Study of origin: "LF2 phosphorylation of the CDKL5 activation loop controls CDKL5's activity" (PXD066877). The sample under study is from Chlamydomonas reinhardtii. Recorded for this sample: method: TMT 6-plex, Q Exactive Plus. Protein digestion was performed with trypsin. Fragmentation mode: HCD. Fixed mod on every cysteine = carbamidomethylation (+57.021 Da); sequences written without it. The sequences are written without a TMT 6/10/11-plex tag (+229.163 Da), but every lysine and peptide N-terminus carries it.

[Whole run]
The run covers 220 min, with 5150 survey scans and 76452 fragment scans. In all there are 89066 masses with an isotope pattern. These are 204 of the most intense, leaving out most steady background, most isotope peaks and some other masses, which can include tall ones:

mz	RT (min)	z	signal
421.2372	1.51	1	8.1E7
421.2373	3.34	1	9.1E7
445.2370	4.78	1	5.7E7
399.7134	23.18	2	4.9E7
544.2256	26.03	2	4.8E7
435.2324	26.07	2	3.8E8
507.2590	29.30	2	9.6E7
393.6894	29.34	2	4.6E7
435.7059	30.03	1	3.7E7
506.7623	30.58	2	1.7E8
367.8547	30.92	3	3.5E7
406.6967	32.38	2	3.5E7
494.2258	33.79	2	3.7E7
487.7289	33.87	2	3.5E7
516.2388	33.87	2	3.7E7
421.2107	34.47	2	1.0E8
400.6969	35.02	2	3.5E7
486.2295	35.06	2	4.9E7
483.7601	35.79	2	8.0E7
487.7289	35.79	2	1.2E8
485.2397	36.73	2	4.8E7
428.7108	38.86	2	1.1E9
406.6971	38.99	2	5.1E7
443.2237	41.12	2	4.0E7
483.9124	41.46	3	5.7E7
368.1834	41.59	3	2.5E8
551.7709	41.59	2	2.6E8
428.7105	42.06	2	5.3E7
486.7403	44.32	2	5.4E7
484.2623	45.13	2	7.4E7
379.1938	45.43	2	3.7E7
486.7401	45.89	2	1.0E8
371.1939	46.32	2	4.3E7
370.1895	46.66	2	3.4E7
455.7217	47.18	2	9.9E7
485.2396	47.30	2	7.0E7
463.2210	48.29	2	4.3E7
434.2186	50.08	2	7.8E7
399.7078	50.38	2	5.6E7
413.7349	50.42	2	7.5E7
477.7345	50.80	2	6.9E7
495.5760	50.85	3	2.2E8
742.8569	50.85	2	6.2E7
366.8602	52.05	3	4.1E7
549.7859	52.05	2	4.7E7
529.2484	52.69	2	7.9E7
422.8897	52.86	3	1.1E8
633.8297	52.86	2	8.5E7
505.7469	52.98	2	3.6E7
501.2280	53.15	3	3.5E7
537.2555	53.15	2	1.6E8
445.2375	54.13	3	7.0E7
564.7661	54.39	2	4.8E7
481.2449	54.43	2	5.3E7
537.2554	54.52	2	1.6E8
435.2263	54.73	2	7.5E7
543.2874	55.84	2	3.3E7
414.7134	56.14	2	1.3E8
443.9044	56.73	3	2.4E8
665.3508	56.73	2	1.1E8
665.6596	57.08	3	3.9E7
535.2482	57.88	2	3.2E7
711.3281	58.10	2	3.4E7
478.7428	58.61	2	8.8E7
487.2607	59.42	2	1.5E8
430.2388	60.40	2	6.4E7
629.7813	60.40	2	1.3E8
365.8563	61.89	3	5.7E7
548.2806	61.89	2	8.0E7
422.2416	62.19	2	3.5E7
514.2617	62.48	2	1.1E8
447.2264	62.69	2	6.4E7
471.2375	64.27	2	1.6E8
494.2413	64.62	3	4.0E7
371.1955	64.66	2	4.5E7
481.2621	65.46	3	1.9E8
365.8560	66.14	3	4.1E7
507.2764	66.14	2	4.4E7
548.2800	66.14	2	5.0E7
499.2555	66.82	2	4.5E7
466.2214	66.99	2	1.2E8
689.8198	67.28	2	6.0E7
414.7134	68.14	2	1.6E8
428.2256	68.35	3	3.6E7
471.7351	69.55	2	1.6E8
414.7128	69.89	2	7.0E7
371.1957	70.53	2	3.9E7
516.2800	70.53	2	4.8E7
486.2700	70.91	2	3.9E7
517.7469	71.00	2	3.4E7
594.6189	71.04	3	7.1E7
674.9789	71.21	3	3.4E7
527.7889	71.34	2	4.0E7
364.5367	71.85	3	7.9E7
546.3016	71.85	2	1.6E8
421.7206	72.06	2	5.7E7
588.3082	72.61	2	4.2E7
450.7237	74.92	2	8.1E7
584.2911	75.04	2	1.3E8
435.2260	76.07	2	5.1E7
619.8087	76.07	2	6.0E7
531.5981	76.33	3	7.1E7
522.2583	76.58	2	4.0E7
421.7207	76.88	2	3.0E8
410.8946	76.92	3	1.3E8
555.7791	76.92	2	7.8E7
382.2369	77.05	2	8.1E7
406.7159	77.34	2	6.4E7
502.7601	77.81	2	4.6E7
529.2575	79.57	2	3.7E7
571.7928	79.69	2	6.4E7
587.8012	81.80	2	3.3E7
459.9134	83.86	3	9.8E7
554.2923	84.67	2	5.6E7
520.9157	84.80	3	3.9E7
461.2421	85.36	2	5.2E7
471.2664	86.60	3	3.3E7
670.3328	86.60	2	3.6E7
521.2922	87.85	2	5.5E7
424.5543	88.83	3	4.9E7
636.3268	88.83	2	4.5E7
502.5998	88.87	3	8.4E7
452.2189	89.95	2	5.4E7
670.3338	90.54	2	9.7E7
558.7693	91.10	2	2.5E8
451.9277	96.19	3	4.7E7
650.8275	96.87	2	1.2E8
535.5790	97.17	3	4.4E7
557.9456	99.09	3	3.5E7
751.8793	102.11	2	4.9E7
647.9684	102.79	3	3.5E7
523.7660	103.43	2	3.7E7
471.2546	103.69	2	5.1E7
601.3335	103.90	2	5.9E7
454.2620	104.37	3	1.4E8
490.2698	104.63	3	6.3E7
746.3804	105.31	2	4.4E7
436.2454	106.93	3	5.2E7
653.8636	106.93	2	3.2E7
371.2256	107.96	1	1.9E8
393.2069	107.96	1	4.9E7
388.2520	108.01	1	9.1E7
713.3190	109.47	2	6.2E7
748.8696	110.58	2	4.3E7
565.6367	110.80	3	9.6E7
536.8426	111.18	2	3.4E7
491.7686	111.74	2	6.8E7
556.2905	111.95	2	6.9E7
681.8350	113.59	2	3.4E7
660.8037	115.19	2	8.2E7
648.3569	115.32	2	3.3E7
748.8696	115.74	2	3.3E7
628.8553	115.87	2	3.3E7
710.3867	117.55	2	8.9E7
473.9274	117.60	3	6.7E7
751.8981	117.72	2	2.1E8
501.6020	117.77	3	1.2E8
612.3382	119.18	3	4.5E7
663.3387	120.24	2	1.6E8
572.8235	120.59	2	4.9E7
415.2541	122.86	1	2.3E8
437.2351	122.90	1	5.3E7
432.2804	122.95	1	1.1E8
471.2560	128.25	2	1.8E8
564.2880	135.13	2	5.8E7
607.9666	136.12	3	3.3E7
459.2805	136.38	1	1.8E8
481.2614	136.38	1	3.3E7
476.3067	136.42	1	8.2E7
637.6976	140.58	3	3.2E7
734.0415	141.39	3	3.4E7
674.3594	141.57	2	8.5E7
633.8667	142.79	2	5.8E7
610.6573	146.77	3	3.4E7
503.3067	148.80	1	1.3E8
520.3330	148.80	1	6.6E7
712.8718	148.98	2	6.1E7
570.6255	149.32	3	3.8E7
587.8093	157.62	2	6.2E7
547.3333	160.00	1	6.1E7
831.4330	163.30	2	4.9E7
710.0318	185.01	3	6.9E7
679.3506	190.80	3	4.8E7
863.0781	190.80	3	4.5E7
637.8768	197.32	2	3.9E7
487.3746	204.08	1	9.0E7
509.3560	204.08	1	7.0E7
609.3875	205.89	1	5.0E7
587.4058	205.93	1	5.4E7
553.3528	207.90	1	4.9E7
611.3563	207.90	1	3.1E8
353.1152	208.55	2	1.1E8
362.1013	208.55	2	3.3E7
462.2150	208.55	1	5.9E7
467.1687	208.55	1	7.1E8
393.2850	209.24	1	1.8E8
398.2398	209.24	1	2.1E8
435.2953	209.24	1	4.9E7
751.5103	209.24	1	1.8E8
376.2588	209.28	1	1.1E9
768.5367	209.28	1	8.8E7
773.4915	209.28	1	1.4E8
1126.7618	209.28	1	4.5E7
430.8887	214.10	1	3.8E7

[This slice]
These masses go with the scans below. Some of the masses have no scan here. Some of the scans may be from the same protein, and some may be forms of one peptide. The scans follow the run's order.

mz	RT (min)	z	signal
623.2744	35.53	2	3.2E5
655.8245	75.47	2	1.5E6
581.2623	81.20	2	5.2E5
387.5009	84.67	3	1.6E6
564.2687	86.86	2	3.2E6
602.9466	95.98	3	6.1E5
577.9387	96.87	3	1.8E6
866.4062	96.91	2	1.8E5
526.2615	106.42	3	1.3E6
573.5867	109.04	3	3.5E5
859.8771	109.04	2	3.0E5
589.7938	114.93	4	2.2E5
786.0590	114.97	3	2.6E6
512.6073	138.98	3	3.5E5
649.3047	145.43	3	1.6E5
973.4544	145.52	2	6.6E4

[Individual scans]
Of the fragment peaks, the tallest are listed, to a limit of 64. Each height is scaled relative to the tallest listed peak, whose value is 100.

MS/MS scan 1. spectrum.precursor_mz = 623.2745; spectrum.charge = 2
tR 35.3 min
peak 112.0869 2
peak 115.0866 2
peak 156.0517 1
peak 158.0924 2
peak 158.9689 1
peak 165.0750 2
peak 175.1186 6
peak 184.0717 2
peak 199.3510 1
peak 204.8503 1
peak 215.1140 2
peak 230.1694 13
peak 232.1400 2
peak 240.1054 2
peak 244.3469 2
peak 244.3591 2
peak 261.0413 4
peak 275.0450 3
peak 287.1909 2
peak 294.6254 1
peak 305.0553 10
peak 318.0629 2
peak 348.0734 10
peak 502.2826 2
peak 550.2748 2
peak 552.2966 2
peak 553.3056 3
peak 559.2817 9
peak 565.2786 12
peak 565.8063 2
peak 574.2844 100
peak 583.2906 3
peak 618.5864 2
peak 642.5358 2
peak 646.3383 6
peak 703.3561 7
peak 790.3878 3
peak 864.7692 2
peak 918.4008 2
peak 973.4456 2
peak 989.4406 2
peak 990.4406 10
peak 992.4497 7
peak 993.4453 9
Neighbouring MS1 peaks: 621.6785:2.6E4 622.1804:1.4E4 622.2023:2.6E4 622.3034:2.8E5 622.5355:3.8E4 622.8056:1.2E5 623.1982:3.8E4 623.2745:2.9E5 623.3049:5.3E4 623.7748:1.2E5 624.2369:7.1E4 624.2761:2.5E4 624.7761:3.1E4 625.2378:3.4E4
Possible sequences:
1) GSGAGSGSGS[Phospho]GR [80%]
Source protein: Ion transport domain-containing protein (CHLRE_01g029400v5, A0A2K3E6L0), if the peptide is right
Fragment annotation: 574.28 (precursor-H3PO4²⁺) | 230.17 (whole tag) | 703.36 (b7) | 175.12 (y1) | 646.34 (b6) | 790.39 (b8) | 232.14 (y2) | 502.28 (b4) | 158.09 (y1-NH3) | 973.45 (b11-H3PO4) | 112.09 (imm. R-NH3) | 215.11 (y2-NH3) | 287.19 (b1)

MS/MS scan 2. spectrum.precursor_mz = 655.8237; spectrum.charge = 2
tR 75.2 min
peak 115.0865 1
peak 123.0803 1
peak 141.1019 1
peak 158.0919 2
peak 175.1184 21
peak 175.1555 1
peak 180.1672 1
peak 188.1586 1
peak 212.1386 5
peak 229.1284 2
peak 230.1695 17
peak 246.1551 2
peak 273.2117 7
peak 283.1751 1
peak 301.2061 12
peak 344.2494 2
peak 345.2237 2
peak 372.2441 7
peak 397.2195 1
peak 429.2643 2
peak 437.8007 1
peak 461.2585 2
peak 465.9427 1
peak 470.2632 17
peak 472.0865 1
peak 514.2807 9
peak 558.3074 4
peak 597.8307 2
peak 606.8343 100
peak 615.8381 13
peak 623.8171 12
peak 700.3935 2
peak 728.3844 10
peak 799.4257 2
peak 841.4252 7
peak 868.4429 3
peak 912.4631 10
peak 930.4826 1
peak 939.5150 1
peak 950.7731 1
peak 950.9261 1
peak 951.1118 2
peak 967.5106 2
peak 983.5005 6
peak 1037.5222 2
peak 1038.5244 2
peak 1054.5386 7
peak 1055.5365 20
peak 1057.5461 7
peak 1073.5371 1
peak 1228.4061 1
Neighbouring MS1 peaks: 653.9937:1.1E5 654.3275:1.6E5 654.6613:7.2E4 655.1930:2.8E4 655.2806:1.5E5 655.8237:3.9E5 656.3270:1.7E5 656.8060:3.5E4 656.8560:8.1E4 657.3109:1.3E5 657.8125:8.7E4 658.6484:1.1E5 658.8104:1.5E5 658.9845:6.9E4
Possible sequences:
1) AAGGGGGAAS[Phospho]VAR [99%]
Source protein: Ion transport domain-containing protein (CHLRE_01g029400v5, A0A2K3E6L0)
Fragment annotation: 606.83 (precursor-H3PO4²⁺) | 175.12 (y1) | 230.17 (whole tag) | 301.21 (b1) | 728.38 (b8) | 912.46 (y12-H3PO4) | 841.43 (y11-H3PO4) | 273.21 (a1) | 372.24 (b2) | 868.44 (b10-H3PO4) | 246.16 (y2) | 158.09 (y1-NH3) | 967.51 (b11-H3PO4) | 344.25 (a2) | 429.26 (b3) | 700.39 (a8) | 799.43 (b9) | 229.13 (y2-NH3) | 345.22 (y3)

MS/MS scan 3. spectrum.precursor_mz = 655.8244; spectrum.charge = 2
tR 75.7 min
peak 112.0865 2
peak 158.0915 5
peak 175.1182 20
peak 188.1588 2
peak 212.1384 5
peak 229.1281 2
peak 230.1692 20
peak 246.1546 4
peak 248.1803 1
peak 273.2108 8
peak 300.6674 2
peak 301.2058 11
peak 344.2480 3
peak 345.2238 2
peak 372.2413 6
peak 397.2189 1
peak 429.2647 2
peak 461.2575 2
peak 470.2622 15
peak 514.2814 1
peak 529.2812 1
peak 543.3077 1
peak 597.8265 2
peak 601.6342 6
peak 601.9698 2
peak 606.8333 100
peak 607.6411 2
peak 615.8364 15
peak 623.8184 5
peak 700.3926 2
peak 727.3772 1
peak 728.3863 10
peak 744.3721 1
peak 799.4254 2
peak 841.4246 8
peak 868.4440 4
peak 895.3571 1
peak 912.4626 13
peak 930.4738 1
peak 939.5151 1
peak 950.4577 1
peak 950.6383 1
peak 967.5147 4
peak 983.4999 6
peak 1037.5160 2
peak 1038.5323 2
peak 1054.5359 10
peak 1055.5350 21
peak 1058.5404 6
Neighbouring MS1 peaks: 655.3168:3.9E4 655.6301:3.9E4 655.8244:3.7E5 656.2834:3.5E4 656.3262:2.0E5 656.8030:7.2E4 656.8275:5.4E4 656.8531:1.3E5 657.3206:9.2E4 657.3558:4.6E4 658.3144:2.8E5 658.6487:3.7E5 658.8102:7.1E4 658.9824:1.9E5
The same precursor as scan 2. The peaks in common include scan 2's b1, b2, b3, b8, b9, y1, y2 and y3.
Possible sequences:
1) AAGGGGGAAS[Phospho]VAR [99%]
Source protein: Ion transport domain-containing protein (CHLRE_01g029400v5, A0A2K3E6L0)
Fragment annotation: 606.83 (precursor-H3PO4²⁺) | 175.12 (y1) | 230.17 (whole tag) | 912.46 (y12-H3PO4) | 301.21 (b1) | 728.39 (b8) | 841.42 (y11-H3PO4) | 273.21 (a1) | 372.24 (b2) | 158.09 (y1-NH3) | 967.51 (b11-H3PO4) | 246.15 (y2) | 868.44 (b10-H3PO4) | 344.25 (a2) | 799.43 (b9) | 429.26 (b3) | 345.22 (y3) | 700.39 (a8) | 229.13 (y2-NH3) | 112.09 (imm. R-NH3) | 543.31 (b5) | 727.38 (y9-H3PO4)

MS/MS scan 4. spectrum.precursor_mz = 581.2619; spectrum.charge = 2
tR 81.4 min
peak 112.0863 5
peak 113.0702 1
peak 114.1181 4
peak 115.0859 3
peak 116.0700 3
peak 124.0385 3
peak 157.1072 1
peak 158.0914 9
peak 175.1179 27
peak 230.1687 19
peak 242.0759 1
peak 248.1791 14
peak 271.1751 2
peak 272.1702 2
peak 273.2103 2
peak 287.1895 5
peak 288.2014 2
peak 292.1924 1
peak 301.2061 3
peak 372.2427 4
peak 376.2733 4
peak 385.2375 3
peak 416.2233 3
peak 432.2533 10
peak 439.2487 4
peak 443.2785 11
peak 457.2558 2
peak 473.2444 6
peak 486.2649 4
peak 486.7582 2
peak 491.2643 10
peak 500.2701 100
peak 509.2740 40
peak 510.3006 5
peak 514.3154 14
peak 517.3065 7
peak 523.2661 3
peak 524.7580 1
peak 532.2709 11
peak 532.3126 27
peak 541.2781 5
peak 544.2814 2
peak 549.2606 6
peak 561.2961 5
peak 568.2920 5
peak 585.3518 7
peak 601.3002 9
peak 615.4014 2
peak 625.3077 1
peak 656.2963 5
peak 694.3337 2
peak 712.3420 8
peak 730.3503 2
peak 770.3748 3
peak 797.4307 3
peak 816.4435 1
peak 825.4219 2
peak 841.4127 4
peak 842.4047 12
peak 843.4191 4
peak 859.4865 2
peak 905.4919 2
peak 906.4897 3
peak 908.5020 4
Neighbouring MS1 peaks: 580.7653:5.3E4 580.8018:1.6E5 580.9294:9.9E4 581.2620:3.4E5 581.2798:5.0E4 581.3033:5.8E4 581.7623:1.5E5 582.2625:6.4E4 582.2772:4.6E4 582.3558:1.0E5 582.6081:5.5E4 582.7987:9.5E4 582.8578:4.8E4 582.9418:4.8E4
Possible sequences:
1) GM[Oxidation]S[Phospho]EGSLR [99%]
Source protein: Ion transport domain-containing protein (CHLRE_01g029400v5, A0A2K3E6L0)
Fragment annotation: 175.12 (y1) | 230.17 (whole tag) | 532.27 (precursor-H3PO4²⁺) | 432.25 (y4) | 158.09 (y1-NH3) | 549.26 (precursor-CH4SO²⁺) | 287.19 (b1) | 561.30 (y5) | 112.09 (imm. R-NH3) | 271.18 (y2-NH3) | 288.20 (y2) | 157.11 (y1-H2O)

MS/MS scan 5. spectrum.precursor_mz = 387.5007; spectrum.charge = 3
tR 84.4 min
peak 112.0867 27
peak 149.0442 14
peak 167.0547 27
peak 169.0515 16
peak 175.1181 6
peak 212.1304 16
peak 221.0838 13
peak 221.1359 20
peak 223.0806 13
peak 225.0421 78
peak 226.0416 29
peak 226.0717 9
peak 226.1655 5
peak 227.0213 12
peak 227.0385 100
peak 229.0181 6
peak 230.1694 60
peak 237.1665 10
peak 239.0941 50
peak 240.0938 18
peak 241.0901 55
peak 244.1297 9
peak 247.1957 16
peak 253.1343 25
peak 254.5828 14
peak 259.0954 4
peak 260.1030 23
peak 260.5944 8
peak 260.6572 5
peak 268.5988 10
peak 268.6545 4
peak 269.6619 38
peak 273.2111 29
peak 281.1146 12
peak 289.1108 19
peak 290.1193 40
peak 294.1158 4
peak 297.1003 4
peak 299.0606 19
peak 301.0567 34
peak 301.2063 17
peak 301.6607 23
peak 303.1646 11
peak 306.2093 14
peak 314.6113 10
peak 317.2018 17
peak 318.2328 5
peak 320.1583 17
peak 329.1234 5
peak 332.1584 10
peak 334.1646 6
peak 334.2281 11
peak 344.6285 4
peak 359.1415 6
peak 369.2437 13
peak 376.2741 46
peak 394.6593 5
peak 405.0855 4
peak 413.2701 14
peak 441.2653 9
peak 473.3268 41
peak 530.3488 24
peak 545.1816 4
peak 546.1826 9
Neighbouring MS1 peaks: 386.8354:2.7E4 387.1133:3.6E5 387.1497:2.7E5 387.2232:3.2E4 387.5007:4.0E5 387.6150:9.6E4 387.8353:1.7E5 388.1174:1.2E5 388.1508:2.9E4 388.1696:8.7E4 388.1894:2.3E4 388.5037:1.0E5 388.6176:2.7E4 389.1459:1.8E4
Possible sequences: none found

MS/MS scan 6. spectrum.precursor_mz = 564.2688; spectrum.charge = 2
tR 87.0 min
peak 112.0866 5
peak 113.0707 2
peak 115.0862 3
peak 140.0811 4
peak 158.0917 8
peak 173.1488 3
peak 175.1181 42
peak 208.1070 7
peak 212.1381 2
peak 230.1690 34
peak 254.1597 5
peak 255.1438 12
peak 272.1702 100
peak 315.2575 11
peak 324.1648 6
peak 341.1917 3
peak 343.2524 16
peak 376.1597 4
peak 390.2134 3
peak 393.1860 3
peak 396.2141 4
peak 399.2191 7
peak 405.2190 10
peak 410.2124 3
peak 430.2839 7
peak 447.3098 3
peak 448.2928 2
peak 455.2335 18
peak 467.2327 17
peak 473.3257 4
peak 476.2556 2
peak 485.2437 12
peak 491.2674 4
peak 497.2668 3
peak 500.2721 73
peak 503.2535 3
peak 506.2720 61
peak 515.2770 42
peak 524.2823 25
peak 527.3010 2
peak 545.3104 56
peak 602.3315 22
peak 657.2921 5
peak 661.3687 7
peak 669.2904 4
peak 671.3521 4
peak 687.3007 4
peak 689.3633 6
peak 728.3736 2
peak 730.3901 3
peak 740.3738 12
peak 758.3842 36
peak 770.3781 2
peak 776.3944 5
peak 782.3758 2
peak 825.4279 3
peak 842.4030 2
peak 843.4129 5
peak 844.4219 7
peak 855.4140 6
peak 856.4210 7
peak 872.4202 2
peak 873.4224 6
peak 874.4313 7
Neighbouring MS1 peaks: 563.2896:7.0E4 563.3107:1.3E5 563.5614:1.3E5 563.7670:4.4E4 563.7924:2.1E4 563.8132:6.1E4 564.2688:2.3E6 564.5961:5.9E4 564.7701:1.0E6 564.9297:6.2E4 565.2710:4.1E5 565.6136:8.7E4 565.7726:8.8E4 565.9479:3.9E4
Possible sequences:
1) LSDGSS[Phospho]PR [99%]
Source protein: 1,3-beta-glucan synthase (CHLRE_03g198200v5, A0A2K3DYT3)
Fragment annotation: 272.17 (y2) | 545.31 (b3) | 175.12 (y1) | 515.28 (precursor-H3PO4²⁺) | 758.38 (b6-H3PO4) | 230.17 (whole tag) | 602.33 (b4) | 343.25 (b1) | 255.14 (y2-NH3) | 485.24 (y5-H3PO4) | 315.26 (a1) | 158.09 (y1-NH3) | 430.28 (b2) | 661.37 (a5) | 689.36 (b5) | 112.09 (imm. R-NH3) | 254.16 (y2-H2O) | 671.35 (b5-H2O) | 687.30 (y7-H3PO4) | 341.19 (y3-H3PO4) | 527.30 (b3-H2O)

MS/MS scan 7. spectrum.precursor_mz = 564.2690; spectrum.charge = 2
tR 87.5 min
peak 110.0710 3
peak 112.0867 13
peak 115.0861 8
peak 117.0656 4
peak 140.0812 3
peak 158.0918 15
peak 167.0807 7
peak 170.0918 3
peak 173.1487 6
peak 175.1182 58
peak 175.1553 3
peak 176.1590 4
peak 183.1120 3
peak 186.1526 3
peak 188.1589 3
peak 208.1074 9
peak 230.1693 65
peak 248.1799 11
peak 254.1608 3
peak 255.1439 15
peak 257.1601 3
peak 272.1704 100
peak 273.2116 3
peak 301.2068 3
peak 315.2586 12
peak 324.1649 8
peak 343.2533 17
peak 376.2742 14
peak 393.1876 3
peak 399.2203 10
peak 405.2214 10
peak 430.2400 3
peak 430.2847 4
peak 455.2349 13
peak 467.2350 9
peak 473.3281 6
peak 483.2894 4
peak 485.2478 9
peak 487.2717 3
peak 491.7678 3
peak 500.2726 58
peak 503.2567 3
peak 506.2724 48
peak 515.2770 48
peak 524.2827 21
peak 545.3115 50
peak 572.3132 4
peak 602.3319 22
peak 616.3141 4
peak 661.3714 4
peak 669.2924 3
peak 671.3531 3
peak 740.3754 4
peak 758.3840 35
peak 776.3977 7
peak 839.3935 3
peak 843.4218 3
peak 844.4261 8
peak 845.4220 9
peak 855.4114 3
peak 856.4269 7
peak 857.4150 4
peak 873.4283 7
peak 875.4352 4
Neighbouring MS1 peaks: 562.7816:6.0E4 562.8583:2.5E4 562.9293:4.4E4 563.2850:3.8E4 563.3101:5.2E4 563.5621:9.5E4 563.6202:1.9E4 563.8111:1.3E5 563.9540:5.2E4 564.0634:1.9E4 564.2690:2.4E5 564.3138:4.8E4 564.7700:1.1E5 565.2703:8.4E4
Same precursor as scan 6. Recurring here: scan 6's b1, b2, b3, b4, y1 and y2.
Possible sequences:
1) LSDGSS[Phospho]PR [95%]
Source protein: 1,3-beta-glucan synthase (CHLRE_03g198200v5, A0A2K3DYT3)
Fragment annotation: 272.17 (y2) | 230.17 (whole tag) | 175.12 (y1) | 545.31 (b3) | 515.28 (precursor-H3PO4²⁺) | 758.38 (b6-H3PO4) | 602.33 (b4) | 343.25 (b1) | 255.14 (y2-NH3) | 158.09 (y1-NH3) | 112.09 (imm. R-NH3) | 315.26 (a1) | 485.25 (y5-H3PO4) | 430.28 (b2) | 254.16 (y2-H2O) | 671.35 (b5-H2O)

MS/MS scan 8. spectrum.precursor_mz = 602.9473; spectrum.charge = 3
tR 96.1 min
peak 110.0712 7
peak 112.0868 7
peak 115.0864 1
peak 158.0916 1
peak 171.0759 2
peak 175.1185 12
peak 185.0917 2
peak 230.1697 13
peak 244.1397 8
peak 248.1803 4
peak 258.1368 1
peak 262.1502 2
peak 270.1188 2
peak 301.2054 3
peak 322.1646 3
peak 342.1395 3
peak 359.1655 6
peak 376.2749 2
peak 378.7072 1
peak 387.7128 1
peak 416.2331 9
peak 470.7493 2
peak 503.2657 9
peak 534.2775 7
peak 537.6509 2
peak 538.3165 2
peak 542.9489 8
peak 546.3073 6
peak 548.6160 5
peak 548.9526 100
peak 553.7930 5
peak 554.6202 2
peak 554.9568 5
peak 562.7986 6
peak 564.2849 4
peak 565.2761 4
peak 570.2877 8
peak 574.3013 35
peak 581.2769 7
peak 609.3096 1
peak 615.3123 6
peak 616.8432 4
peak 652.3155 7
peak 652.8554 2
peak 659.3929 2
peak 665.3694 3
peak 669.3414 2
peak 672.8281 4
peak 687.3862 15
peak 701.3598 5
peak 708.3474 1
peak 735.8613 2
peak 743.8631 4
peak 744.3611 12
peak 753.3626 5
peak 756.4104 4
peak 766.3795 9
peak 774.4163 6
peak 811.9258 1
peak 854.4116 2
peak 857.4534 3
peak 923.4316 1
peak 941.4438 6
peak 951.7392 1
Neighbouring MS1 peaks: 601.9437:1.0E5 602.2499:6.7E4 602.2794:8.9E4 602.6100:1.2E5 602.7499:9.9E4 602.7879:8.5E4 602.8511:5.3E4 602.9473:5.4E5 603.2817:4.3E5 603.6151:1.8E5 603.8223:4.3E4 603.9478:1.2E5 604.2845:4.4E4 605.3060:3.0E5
Possible sequences:
1) ADSALSTTAM[Oxidation]RDS[Phospho]R [85%]
2) ADSALSTT[Phospho]AM[Oxidation]RDSR [5%]
3) ADSALST[Phospho]TAM[Oxidation]RDSR [5%]
Source protein: Ion transport domain-containing protein (CHLRE_01g029400v5, A0A2K3E6L0)
Fragment annotation (top candidate): 574.30 (b4) | 687.39 (b5) | 230.17 (whole tag) | 175.12 (y1) | 416.23 (b2) | 503.27 (b3) | 570.29 (precursor-H3PO4³⁺) | 244.14 (y2-H3PO4) | 112.09 (imm. R-NH3) | 774.42 (b6) | 546.31 (a4) | 359.17 (y3-H3PO4) | 756.41 (b6-H2O) | 301.21 (b1) | 857.45 (b7-H2O) | 659.39 (a5) | 158.09 (y1-NH3) | 258.14 (y4-H3PO4²⁺)

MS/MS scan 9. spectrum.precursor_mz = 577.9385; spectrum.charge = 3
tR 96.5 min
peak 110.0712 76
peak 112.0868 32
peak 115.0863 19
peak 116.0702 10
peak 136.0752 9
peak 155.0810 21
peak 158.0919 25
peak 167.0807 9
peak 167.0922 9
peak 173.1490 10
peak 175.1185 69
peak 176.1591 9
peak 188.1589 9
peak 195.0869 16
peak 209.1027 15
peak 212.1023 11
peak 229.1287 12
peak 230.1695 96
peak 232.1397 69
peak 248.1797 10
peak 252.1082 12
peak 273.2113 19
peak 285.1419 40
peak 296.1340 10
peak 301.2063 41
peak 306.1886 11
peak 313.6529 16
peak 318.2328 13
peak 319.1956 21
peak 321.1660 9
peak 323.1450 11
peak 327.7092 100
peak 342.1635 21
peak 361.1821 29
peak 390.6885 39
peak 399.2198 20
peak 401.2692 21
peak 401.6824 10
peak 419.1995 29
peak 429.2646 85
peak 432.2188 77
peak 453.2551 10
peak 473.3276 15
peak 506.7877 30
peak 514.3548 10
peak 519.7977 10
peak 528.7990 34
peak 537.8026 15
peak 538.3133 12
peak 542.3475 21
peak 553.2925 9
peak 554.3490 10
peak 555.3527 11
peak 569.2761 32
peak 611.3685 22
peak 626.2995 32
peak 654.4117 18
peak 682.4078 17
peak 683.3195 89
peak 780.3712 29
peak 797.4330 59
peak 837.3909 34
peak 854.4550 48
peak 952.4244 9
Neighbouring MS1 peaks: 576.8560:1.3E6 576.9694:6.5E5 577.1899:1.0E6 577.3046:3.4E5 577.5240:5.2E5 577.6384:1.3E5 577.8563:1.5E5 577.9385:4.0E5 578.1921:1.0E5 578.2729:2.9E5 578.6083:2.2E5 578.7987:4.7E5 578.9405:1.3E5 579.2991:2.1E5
Possible sequences:
1) AQLS[Phospho]ADGPGGHAEGR [99%]
Source protein: 1,3-beta-glucan synthase (CHLRE_03g198200v5, A0A2K3DYT3)
Fragment annotation: 230.17 (whole tag) | 683.32 (y7) | 429.26 (b2) | 432.22 (y4) | 110.07 (imm. H) | 232.14 (y2) | 175.12 (y1) | 797.43 (b6-H3PO4) | 854.46 (b7-H3PO4) | 301.21 (b1) | 285.14 (y5²⁺) | 390.69 (y8²⁺) | 837.39 (y9) | 112.09 (imm. R-NH3) | 569.28 (y5) | 626.30 (y6) | 419.20 (y9²⁺) | 361.18 (y3) | 158.09 (y1-NH3) | 611.37 (b4-H3PO4) | 401.27 (a2) | 542.35 (b3) | 342.16 (y7²⁺) | 155.08 (internal GP) | 273.21 (a1) | 682.41 (b5-H3PO4) | 313.65 (y6²⁺) | 195.09 (internal GH) | 209.10 (internal HA) | 252.11 (internal GGH) | 212.10 (internal GPG) | 323.15 (internal GGHA) | 514.35 (a3) | 167.09 (internal GH-CO) | 952.42 (b7)

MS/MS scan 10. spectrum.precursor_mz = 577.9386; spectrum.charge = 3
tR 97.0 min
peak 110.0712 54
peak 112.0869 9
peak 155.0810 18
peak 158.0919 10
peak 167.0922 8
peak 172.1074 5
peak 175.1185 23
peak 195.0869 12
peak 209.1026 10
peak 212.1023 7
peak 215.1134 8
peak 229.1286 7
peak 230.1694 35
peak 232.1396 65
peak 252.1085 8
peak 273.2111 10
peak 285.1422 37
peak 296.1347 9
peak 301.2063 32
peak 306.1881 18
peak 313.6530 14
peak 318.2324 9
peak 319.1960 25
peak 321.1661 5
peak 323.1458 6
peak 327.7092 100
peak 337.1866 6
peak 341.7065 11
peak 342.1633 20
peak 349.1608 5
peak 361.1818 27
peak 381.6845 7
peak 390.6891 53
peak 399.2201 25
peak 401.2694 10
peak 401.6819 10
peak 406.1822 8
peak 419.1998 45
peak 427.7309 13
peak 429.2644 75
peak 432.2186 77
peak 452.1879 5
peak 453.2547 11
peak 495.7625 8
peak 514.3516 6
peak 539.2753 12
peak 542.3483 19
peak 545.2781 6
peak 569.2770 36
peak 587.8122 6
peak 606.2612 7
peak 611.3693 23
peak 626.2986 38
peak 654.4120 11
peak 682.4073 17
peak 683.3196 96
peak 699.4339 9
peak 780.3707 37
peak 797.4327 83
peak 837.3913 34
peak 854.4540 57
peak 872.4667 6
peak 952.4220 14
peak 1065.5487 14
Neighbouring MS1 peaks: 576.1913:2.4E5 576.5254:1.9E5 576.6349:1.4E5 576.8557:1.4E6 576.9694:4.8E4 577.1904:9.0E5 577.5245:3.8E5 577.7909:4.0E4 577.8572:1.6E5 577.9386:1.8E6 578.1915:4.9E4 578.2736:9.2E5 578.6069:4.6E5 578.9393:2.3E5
The same precursor as scan 9. Shared peaks include that scan's y5²⁺, y6, y6²⁺, y7, y7²⁺, y8²⁺, y9 and y9²⁺.
Possible sequences:
1) AQLS[Phospho]ADGPGGHAEGR [99%]
Source protein: 1,3-beta-glucan synthase (CHLRE_03g198200v5, A0A2K3DYT3)
Fragment annotation: 683.32 (y7) | 797.43 (b6-H3PO4) | 432.22 (y4) | 429.26 (b2) | 232.14 (y2) | 854.45 (b7-H3PO4) | 110.07 (imm. H) | 390.69 (y8²⁺) | 419.20 (y9²⁺) | 626.30 (y6) | 285.14 (y5²⁺) | 569.28 (y5) | 230.17 (whole tag) | 837.39 (y9) | 301.21 (b1) | 361.18 (y3) | 611.37 (b4-H3PO4) | 175.12 (y1) | 342.16 (y7²⁺) | 542.35 (b3) | 155.08 (internal GP) | 682.41 (b5-H3PO4) | 313.65 (y6²⁺) | 952.42 (b7) | 1065.55 (b10-H3PO4) | 195.09 (internal GH) | 209.10 (internal HA) | 401.27 (a2) | 273.21 (a1) | 158.09 (y1-NH3) | 112.09 (imm. R-NH3) | 167.09 (internal GH-CO) | 252.11 (internal GGH) | 215.11 (y2-NH3) | 381.68 (y8-H2O²⁺) | 212.10 (internal GPG) | 514.35 (a3) | 545.28 (precursor-H3PO4³⁺) | 323.15 (internal GGHA) | 349.16 (internal PGGH)

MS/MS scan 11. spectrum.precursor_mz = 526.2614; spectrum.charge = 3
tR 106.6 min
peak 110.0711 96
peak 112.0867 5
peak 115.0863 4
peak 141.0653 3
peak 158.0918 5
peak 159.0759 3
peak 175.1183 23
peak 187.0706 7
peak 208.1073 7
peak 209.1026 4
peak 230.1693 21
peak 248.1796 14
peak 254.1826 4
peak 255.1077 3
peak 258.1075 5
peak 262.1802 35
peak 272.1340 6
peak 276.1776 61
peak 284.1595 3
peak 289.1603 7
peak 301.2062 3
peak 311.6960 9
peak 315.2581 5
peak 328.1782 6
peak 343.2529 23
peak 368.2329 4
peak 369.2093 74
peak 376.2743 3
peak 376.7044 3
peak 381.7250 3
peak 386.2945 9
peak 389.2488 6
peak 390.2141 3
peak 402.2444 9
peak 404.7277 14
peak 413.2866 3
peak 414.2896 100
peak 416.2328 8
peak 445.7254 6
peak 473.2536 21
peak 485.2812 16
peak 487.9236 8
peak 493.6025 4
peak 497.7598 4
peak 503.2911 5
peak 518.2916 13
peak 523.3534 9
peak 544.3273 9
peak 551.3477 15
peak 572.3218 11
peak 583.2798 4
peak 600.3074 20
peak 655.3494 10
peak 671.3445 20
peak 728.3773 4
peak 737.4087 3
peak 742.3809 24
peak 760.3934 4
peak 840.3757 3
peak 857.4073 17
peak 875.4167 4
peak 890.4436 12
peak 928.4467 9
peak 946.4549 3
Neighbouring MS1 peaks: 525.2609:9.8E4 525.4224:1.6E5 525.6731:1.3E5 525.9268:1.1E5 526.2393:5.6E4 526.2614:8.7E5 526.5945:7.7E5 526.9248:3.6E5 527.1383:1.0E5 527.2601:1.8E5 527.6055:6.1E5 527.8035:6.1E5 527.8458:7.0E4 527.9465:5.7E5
Possible sequences:
1) LAHADAADT[Phospho]LNR [99%]
Source protein: Cilia- and flagella-associated protein 251 (CFAP251, A8IRK7)
Fragment annotation: 414.29 (b2) | 110.07 (imm. H) | 369.21 (b5²⁺) | 276.18 (b3²⁺) | 742.38 (y7-H3PO4) | 343.25 (b1) | 175.12 (y1) | 230.17 (whole tag) | 671.34 (y6-H3PO4) | 600.31 (y5-H3PO4) | 857.41 (y8-H3PO4) | 485.28 (y4-H3PO4) | 551.35 (b3) | 404.73 (b6²⁺) | 402.24 (y3) | 386.29 (a2) | 928.45 (y9-H3PO4) | 523.35 (a3) | 311.70 (b4²⁺) | 187.07 (internal AD) | 289.16 (y2) | 272.13 (y2-NH3) | 158.09 (y1-NH3) | 315.26 (a1) | 112.09 (imm. R-NH3) | 258.11 (internal ADA) | 209.10 (internal AH) | 493.60 (precursor-H3PO4³⁺) | 497.76 (b8²⁺) | 737.41 (b5) | 159.08 (internal AD-CO)

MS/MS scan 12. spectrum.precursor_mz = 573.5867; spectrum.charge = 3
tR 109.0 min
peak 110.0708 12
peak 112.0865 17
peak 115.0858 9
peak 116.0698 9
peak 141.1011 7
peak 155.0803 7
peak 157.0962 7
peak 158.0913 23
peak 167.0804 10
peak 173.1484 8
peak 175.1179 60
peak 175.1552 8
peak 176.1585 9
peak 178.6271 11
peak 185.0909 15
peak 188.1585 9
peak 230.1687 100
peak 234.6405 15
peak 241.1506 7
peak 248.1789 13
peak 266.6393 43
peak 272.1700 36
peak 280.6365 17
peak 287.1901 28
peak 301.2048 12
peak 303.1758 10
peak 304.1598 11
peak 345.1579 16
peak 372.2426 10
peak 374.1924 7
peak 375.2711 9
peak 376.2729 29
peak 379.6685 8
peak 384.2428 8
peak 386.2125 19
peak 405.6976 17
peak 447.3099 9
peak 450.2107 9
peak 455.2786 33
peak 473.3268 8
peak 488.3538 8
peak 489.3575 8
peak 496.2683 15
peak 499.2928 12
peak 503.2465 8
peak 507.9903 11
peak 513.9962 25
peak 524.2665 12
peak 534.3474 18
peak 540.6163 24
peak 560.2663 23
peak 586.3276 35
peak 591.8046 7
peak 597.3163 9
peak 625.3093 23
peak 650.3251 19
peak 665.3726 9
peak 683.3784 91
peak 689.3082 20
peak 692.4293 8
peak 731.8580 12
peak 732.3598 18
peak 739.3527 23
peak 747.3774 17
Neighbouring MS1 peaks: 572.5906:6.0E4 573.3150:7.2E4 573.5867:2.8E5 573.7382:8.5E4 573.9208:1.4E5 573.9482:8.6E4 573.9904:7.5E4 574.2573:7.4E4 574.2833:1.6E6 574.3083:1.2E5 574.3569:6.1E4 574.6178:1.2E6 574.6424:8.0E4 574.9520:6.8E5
Possible sequences:
1) M[Oxidation]GS[Phospho]GENAPSIM[Oxidation]AGR [99%]
Source protein: 1,3-beta-glucan synthase (CHLRE_03g198200v5, A0A2K3DYT3)
Fragment annotation: 230.17 (whole tag) | 683.38 (y7-CH4SO) | 175.12 (y1) | 586.33 (y6-CH4SO) | 560.27 (b4-H3PO4) | 158.09 (y1-NH3) | 689.31 (b5-H3PO4) | 650.33 (y6) | 386.21 (y4-CH4SO) | 112.09 (imm. R-NH3) | 747.38 (y7) | 499.29 (y5-CH4SO) | 303.18 (y3) | 450.21 (y4) | 503.25 (b3-H3PO4) | 374.19 (y7²⁺)

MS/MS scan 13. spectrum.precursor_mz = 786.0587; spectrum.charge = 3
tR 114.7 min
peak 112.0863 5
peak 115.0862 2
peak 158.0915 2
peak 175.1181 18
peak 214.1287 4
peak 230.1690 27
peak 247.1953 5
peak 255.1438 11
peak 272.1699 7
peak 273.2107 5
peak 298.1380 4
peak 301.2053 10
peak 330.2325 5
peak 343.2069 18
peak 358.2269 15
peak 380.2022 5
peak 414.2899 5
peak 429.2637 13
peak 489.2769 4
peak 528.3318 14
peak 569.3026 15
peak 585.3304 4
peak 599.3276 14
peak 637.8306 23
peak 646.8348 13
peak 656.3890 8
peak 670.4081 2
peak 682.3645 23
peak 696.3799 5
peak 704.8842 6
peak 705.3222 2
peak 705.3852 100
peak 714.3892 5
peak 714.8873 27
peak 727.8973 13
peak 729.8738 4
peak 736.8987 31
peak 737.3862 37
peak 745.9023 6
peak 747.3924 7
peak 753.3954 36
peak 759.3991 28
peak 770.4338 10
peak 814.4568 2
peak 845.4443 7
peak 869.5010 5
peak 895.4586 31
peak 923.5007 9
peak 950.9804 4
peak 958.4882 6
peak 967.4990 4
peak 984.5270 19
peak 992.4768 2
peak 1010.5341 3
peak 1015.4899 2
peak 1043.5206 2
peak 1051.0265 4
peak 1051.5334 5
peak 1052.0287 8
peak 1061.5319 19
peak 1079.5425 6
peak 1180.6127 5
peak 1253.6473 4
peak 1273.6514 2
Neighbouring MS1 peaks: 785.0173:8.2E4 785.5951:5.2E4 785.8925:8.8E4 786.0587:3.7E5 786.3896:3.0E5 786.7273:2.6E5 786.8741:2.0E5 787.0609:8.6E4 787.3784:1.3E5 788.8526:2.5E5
Possible sequences:
1) QAVQNVDGRPS[Phospho]PTQPEAPR [99%]
Source protein: 1,3-beta-glucan synthase (CHLRE_03g198200v5, A0A2K3DYT3)
Fragment annotation: 753.40 (precursor-H3PO4³⁺) | 895.46 (y8) | 230.17 (whole tag) | 637.83 (y12-H3PO4²⁺) | 682.36 (b11-H3PO4²⁺) | 984.53 (b7) | 1061.53 (y10-H3PO4) | 175.12 (y1) | 343.21 (y3) | 569.30 (y5) | 358.23 (b1) | 599.33 (b9²⁺) | 528.33 (b3) | 429.26 (b2) | 255.14 (y2-NH3) | 770.43 (b5) | 656.39 (b4) | 272.17 (y2) | 845.44 (b14-H3PO4²⁺) | 958.49 (b16-H3PO4²⁺) | 330.23 (a1) | 1180.61 (b9-NH3) | 112.09 (imm. R-NH3) | 869.50 (b6) | 298.14 (internal PEA) | 950.98 (y18-H3PO4²⁺) | 967.50 (b7-NH3) | 214.13 (internal GR) | 158.09 (y1-NH3)

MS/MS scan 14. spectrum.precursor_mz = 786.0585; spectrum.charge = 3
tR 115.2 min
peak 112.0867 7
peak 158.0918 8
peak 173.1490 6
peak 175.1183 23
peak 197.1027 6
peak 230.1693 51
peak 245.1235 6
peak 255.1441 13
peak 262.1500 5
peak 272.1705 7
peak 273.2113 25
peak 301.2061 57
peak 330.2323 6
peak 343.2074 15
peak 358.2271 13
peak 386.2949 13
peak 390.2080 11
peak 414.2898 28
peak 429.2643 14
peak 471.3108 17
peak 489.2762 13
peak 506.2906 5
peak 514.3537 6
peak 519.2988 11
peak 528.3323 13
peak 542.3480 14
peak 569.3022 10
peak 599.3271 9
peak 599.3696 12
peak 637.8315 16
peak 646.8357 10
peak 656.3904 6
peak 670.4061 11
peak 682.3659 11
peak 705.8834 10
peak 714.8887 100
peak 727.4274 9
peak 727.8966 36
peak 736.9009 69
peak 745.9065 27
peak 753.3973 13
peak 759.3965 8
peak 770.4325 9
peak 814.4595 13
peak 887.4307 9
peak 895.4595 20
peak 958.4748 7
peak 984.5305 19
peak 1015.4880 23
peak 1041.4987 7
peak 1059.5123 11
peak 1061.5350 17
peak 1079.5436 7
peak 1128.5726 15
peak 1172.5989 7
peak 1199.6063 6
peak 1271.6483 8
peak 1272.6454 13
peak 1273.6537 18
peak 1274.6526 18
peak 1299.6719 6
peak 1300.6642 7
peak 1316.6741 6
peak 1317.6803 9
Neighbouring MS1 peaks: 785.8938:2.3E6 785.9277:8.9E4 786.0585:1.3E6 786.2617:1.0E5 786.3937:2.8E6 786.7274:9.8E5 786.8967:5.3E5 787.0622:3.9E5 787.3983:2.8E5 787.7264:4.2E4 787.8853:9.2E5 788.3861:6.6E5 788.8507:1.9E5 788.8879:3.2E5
The same precursor as scan 13. Recurring here: that scan's b5, b7, b9²⁺, y1, y2, y3, y5 and y8.
Possible sequences:
1) QAVQNVDGRPS[Phospho]PTQPEAPR [99%]
Source protein: 1,3-beta-glucan synthase (CHLRE_03g198200v5, A0A2K3DYT3)
Fragment annotation: 230.17 (whole tag) | 175.12 (y1) | 895.46 (y8) | 984.53 (b7) | 1274.65 (y12-H3PO4) | 1061.54 (y10-H3PO4) | 637.83 (y12-H3PO4²⁺) | 343.21 (y3) | 429.26 (b2) | 528.33 (b3) | 753.40 (precursor-H3PO4³⁺) | 255.14 (y2-NH3) | 358.23 (b1) | 682.37 (b11-H3PO4²⁺) | 569.30 (y5) | 770.43 (b5) | 599.33 (b9²⁺) | 158.09 (y1-NH3) | 272.17 (y2) | 112.09 (imm. R-NH3) | 656.39 (b4) | 330.23 (a1)

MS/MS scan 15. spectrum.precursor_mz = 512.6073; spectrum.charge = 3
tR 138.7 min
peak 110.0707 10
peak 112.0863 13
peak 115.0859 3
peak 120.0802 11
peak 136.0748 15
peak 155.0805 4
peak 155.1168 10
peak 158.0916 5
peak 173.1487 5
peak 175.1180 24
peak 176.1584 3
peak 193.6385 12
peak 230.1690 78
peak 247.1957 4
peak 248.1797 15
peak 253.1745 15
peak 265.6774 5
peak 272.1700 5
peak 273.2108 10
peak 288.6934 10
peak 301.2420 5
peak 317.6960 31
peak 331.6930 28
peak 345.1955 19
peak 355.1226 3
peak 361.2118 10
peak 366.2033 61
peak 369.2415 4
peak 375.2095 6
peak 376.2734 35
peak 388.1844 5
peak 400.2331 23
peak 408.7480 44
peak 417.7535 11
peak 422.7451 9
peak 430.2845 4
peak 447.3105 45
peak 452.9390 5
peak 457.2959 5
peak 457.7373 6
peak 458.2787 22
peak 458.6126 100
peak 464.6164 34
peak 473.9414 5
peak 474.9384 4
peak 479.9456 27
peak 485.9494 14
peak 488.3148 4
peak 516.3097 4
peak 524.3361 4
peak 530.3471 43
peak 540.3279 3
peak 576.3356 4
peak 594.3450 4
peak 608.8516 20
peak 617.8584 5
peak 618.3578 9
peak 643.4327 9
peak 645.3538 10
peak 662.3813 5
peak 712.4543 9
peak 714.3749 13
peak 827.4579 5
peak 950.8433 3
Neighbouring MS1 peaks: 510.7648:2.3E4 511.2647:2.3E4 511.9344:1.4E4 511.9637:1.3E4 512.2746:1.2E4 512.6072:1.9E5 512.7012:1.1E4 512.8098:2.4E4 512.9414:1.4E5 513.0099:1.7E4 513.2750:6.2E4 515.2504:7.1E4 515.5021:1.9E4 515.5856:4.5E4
Possible sequences:
1) RFES[Phospho]IM[Oxidation]AK [90%]
Source protein: 1,3-beta-glucan synthase (CHLRE_03g198200v5, A0A2K3DYT3)
Fragment annotation: 230.17 (whole tag) | 366.20 (b4-H3PO4²⁺) | 447.31 (y2) | 530.35 (y3-CH4SO) | 376.27 (y1) | 331.69 (b3²⁺) | 479.95 (precursor-H3PO4³⁺) | 112.09 (imm. R-NH3) | 193.64 (b1²⁺) | 120.08 (imm. F) | 645.35 (b3-NH3) | 643.43 (y4-CH4SO) | 422.75 (b5-H3PO4²⁺) | 662.38 (b3) | 594.35 (y3) | 576.34 (y3-H2O) | 516.31 (b2-NH3) | 430.28 (y2-NH3)

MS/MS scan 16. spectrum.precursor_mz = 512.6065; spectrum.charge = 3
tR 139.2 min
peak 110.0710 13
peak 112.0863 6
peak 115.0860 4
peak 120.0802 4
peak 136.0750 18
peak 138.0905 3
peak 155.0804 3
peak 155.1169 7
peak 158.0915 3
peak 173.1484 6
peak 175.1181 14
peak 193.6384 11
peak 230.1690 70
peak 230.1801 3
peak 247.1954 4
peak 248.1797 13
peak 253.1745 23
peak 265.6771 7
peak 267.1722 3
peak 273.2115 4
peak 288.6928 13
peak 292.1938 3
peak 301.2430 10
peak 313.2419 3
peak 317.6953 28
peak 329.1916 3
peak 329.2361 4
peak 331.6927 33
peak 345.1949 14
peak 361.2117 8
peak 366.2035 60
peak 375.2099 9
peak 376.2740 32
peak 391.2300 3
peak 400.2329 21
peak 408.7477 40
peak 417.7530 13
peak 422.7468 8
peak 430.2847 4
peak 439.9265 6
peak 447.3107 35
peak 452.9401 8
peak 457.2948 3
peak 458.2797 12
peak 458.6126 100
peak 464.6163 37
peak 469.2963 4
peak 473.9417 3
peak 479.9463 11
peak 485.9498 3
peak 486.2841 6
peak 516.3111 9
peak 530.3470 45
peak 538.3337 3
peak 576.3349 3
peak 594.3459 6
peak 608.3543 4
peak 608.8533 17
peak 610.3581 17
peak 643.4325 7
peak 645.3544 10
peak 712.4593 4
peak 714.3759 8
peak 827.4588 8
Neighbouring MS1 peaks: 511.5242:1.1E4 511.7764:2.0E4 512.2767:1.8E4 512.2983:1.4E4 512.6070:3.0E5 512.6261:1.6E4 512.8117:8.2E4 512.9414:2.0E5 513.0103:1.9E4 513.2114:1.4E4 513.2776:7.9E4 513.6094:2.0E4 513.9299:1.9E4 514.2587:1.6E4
The same precursor as scan 15. Recurring here: that scan's b1²⁺, b3²⁺, y1, y2 and y3.
Possible sequences:
1) RFES[Phospho]IM[Oxidation]AK [90%]
Source protein: 1,3-beta-glucan synthase (CHLRE_03g198200v5, A0A2K3DYT3)
Fragment annotation: 230.17 (whole tag) | 366.20 (b4-H3PO4²⁺) | 530.35 (y3-CH4SO) | 447.31 (y2) | 331.69 (b3²⁺) | 376.27 (y1) | 479.95 (precursor-H3PO4³⁺) | 193.64 (b1²⁺) | 645.35 (b3-NH3) | 516.31 (b2-NH3) | 422.75 (b5-H3PO4²⁺) | 643.43 (y4-CH4SO) | 594.35 (y3) | 112.09 (imm. R-NH3) | 430.28 (y2-NH3) | 120.08 (imm. F) | 576.33 (y3-H2O) | 267.17 (b2²⁺)

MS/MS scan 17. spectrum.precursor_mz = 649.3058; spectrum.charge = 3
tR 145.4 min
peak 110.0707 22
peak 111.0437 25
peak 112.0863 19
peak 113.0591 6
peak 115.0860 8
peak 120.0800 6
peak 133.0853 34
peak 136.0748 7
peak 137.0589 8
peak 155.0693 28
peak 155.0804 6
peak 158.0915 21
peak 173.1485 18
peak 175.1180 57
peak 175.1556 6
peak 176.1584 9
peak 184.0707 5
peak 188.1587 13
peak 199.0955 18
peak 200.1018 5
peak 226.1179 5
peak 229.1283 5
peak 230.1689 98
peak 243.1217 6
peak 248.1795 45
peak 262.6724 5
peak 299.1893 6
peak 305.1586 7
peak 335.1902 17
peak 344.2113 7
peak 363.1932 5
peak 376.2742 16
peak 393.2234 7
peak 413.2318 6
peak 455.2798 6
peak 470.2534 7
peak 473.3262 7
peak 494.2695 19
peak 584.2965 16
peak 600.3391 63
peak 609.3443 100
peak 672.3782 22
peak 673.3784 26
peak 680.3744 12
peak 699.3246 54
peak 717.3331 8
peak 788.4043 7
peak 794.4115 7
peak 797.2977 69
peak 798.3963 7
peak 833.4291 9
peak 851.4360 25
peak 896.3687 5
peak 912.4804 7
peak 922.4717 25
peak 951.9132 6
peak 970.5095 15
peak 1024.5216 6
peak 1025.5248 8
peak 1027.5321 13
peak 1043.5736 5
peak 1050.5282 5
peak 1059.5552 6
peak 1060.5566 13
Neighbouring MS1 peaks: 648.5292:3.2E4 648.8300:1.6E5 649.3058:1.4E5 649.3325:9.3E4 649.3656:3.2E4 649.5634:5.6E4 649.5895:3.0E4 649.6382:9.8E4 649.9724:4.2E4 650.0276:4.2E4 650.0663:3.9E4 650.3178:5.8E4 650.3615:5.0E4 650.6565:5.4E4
Possible sequences:
1) NS[Phospho]GGGDVQAGNSVTAFR [99%]
Source protein: 1,3-beta-glucan synthase (CHLRE_03g198200v5, A0A2K3DYT3)
Fragment annotation: 230.17 (whole tag) | 797.30 (b6) | 175.12 (y1) | 699.32 (b6-H3PO4) | 922.47 (y9) | 851.44 (y8) | 158.09 (y1-NH3) | 112.09 (imm. R-NH3) | 494.27 (y4) | 584.30 (b5-H3PO4) | 680.37 (y6) | 833.43 (y8-H2O) | 305.16 (y2-NH3) | 393.22 (y3) | 794.41 (y7) | 798.40 (b7-H3PO4) | 470.25 (b3-H3PO4) | 344.21 (b1) | 413.23 (b2-H3PO4) | 120.08 (imm. F) | 896.37 (b7) | 1050.53 (y10)

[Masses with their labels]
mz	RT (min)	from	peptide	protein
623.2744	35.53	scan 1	GSGAGSGSGS[Phospho]GR (uncertain)	Ion transport domain-containing protein (A0A2K3E6L0), if the peptide is right
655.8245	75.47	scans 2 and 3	AAGGGGGAAS[Phospho]VAR	Ion transport domain-containing protein (A0A2K3E6L0)
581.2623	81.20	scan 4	GM[Oxidation]S[Phospho]EGSLR	Ion transport domain-containing protein (A0A2K3E6L0)
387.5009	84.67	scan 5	unknown	-
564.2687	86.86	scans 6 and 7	LSDGSS[Phospho]PR	1,3-beta-glucan synthase (A0A2K3DYT3)
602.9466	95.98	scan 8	ADSALSTTAM[Oxidation]RDS[Phospho]R (site uncertain)	Ion transport domain-containing protein (A0A2K3E6L0)
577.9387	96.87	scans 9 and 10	AQLS[Phospho]ADGPGGHAEGR	1,3-beta-glucan synthase (A0A2K3DYT3)
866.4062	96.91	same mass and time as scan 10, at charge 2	AQLS[Phospho]ADGPGGHAEGR	1,3-beta-glucan synthase (A0A2K3DYT3)
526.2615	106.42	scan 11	LAHADAADT[Phospho]LNR	CFAP251
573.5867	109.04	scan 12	M[Oxidation]GS[Phospho]GENAPSIM[Oxidation]AGR	1,3-beta-glucan synthase (A0A2K3DYT3)
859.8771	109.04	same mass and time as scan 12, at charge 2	M[Oxidation]GS[Phospho]GENAPSIM[Oxidation]AGR	1,3-beta-glucan synthase (A0A2K3DYT3)
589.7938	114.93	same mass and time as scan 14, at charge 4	QAVQNVDGRPS[Phospho]PTQPEAPR	1,3-beta-glucan synthase (A0A2K3DYT3)
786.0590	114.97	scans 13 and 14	QAVQNVDGRPS[Phospho]PTQPEAPR	1,3-beta-glucan synthase (A0A2K3DYT3)
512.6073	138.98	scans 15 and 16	RFES[Phospho]IM[Oxidation]AK	1,3-beta-glucan synthase (A0A2K3DYT3)
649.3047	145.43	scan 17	NS[Phospho]GGGDVQAGNSVTAFR	1,3-beta-glucan synthase (A0A2K3DYT3)
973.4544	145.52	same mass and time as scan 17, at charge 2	NS[Phospho]GGGDVQAGNSVTAFR	1,3-beta-glucan synthase (A0A2K3DYT3)

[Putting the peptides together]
- Scans 2, 3, 4 and 8: 3 peptides of Ion transport domain-containing protein (CHLRE_01g029400v5, A0A2K3E6L0). These scans cover residues 71-84, 661-668 and 1583-1595 of its 2800 residues. Scan 1 may belong here too.
- Scans 6, 7, 9, 10, 12, 13, 14, 15, 16 and 17: 6 peptides of 1,3-beta-glucan synthase (CHLRE_03g198200v5, A0A2K3DYT3). These scans cover residues 14-32, 40-53, 210-226, 231-238, 255-269 and 494-501 of its 3455 residues.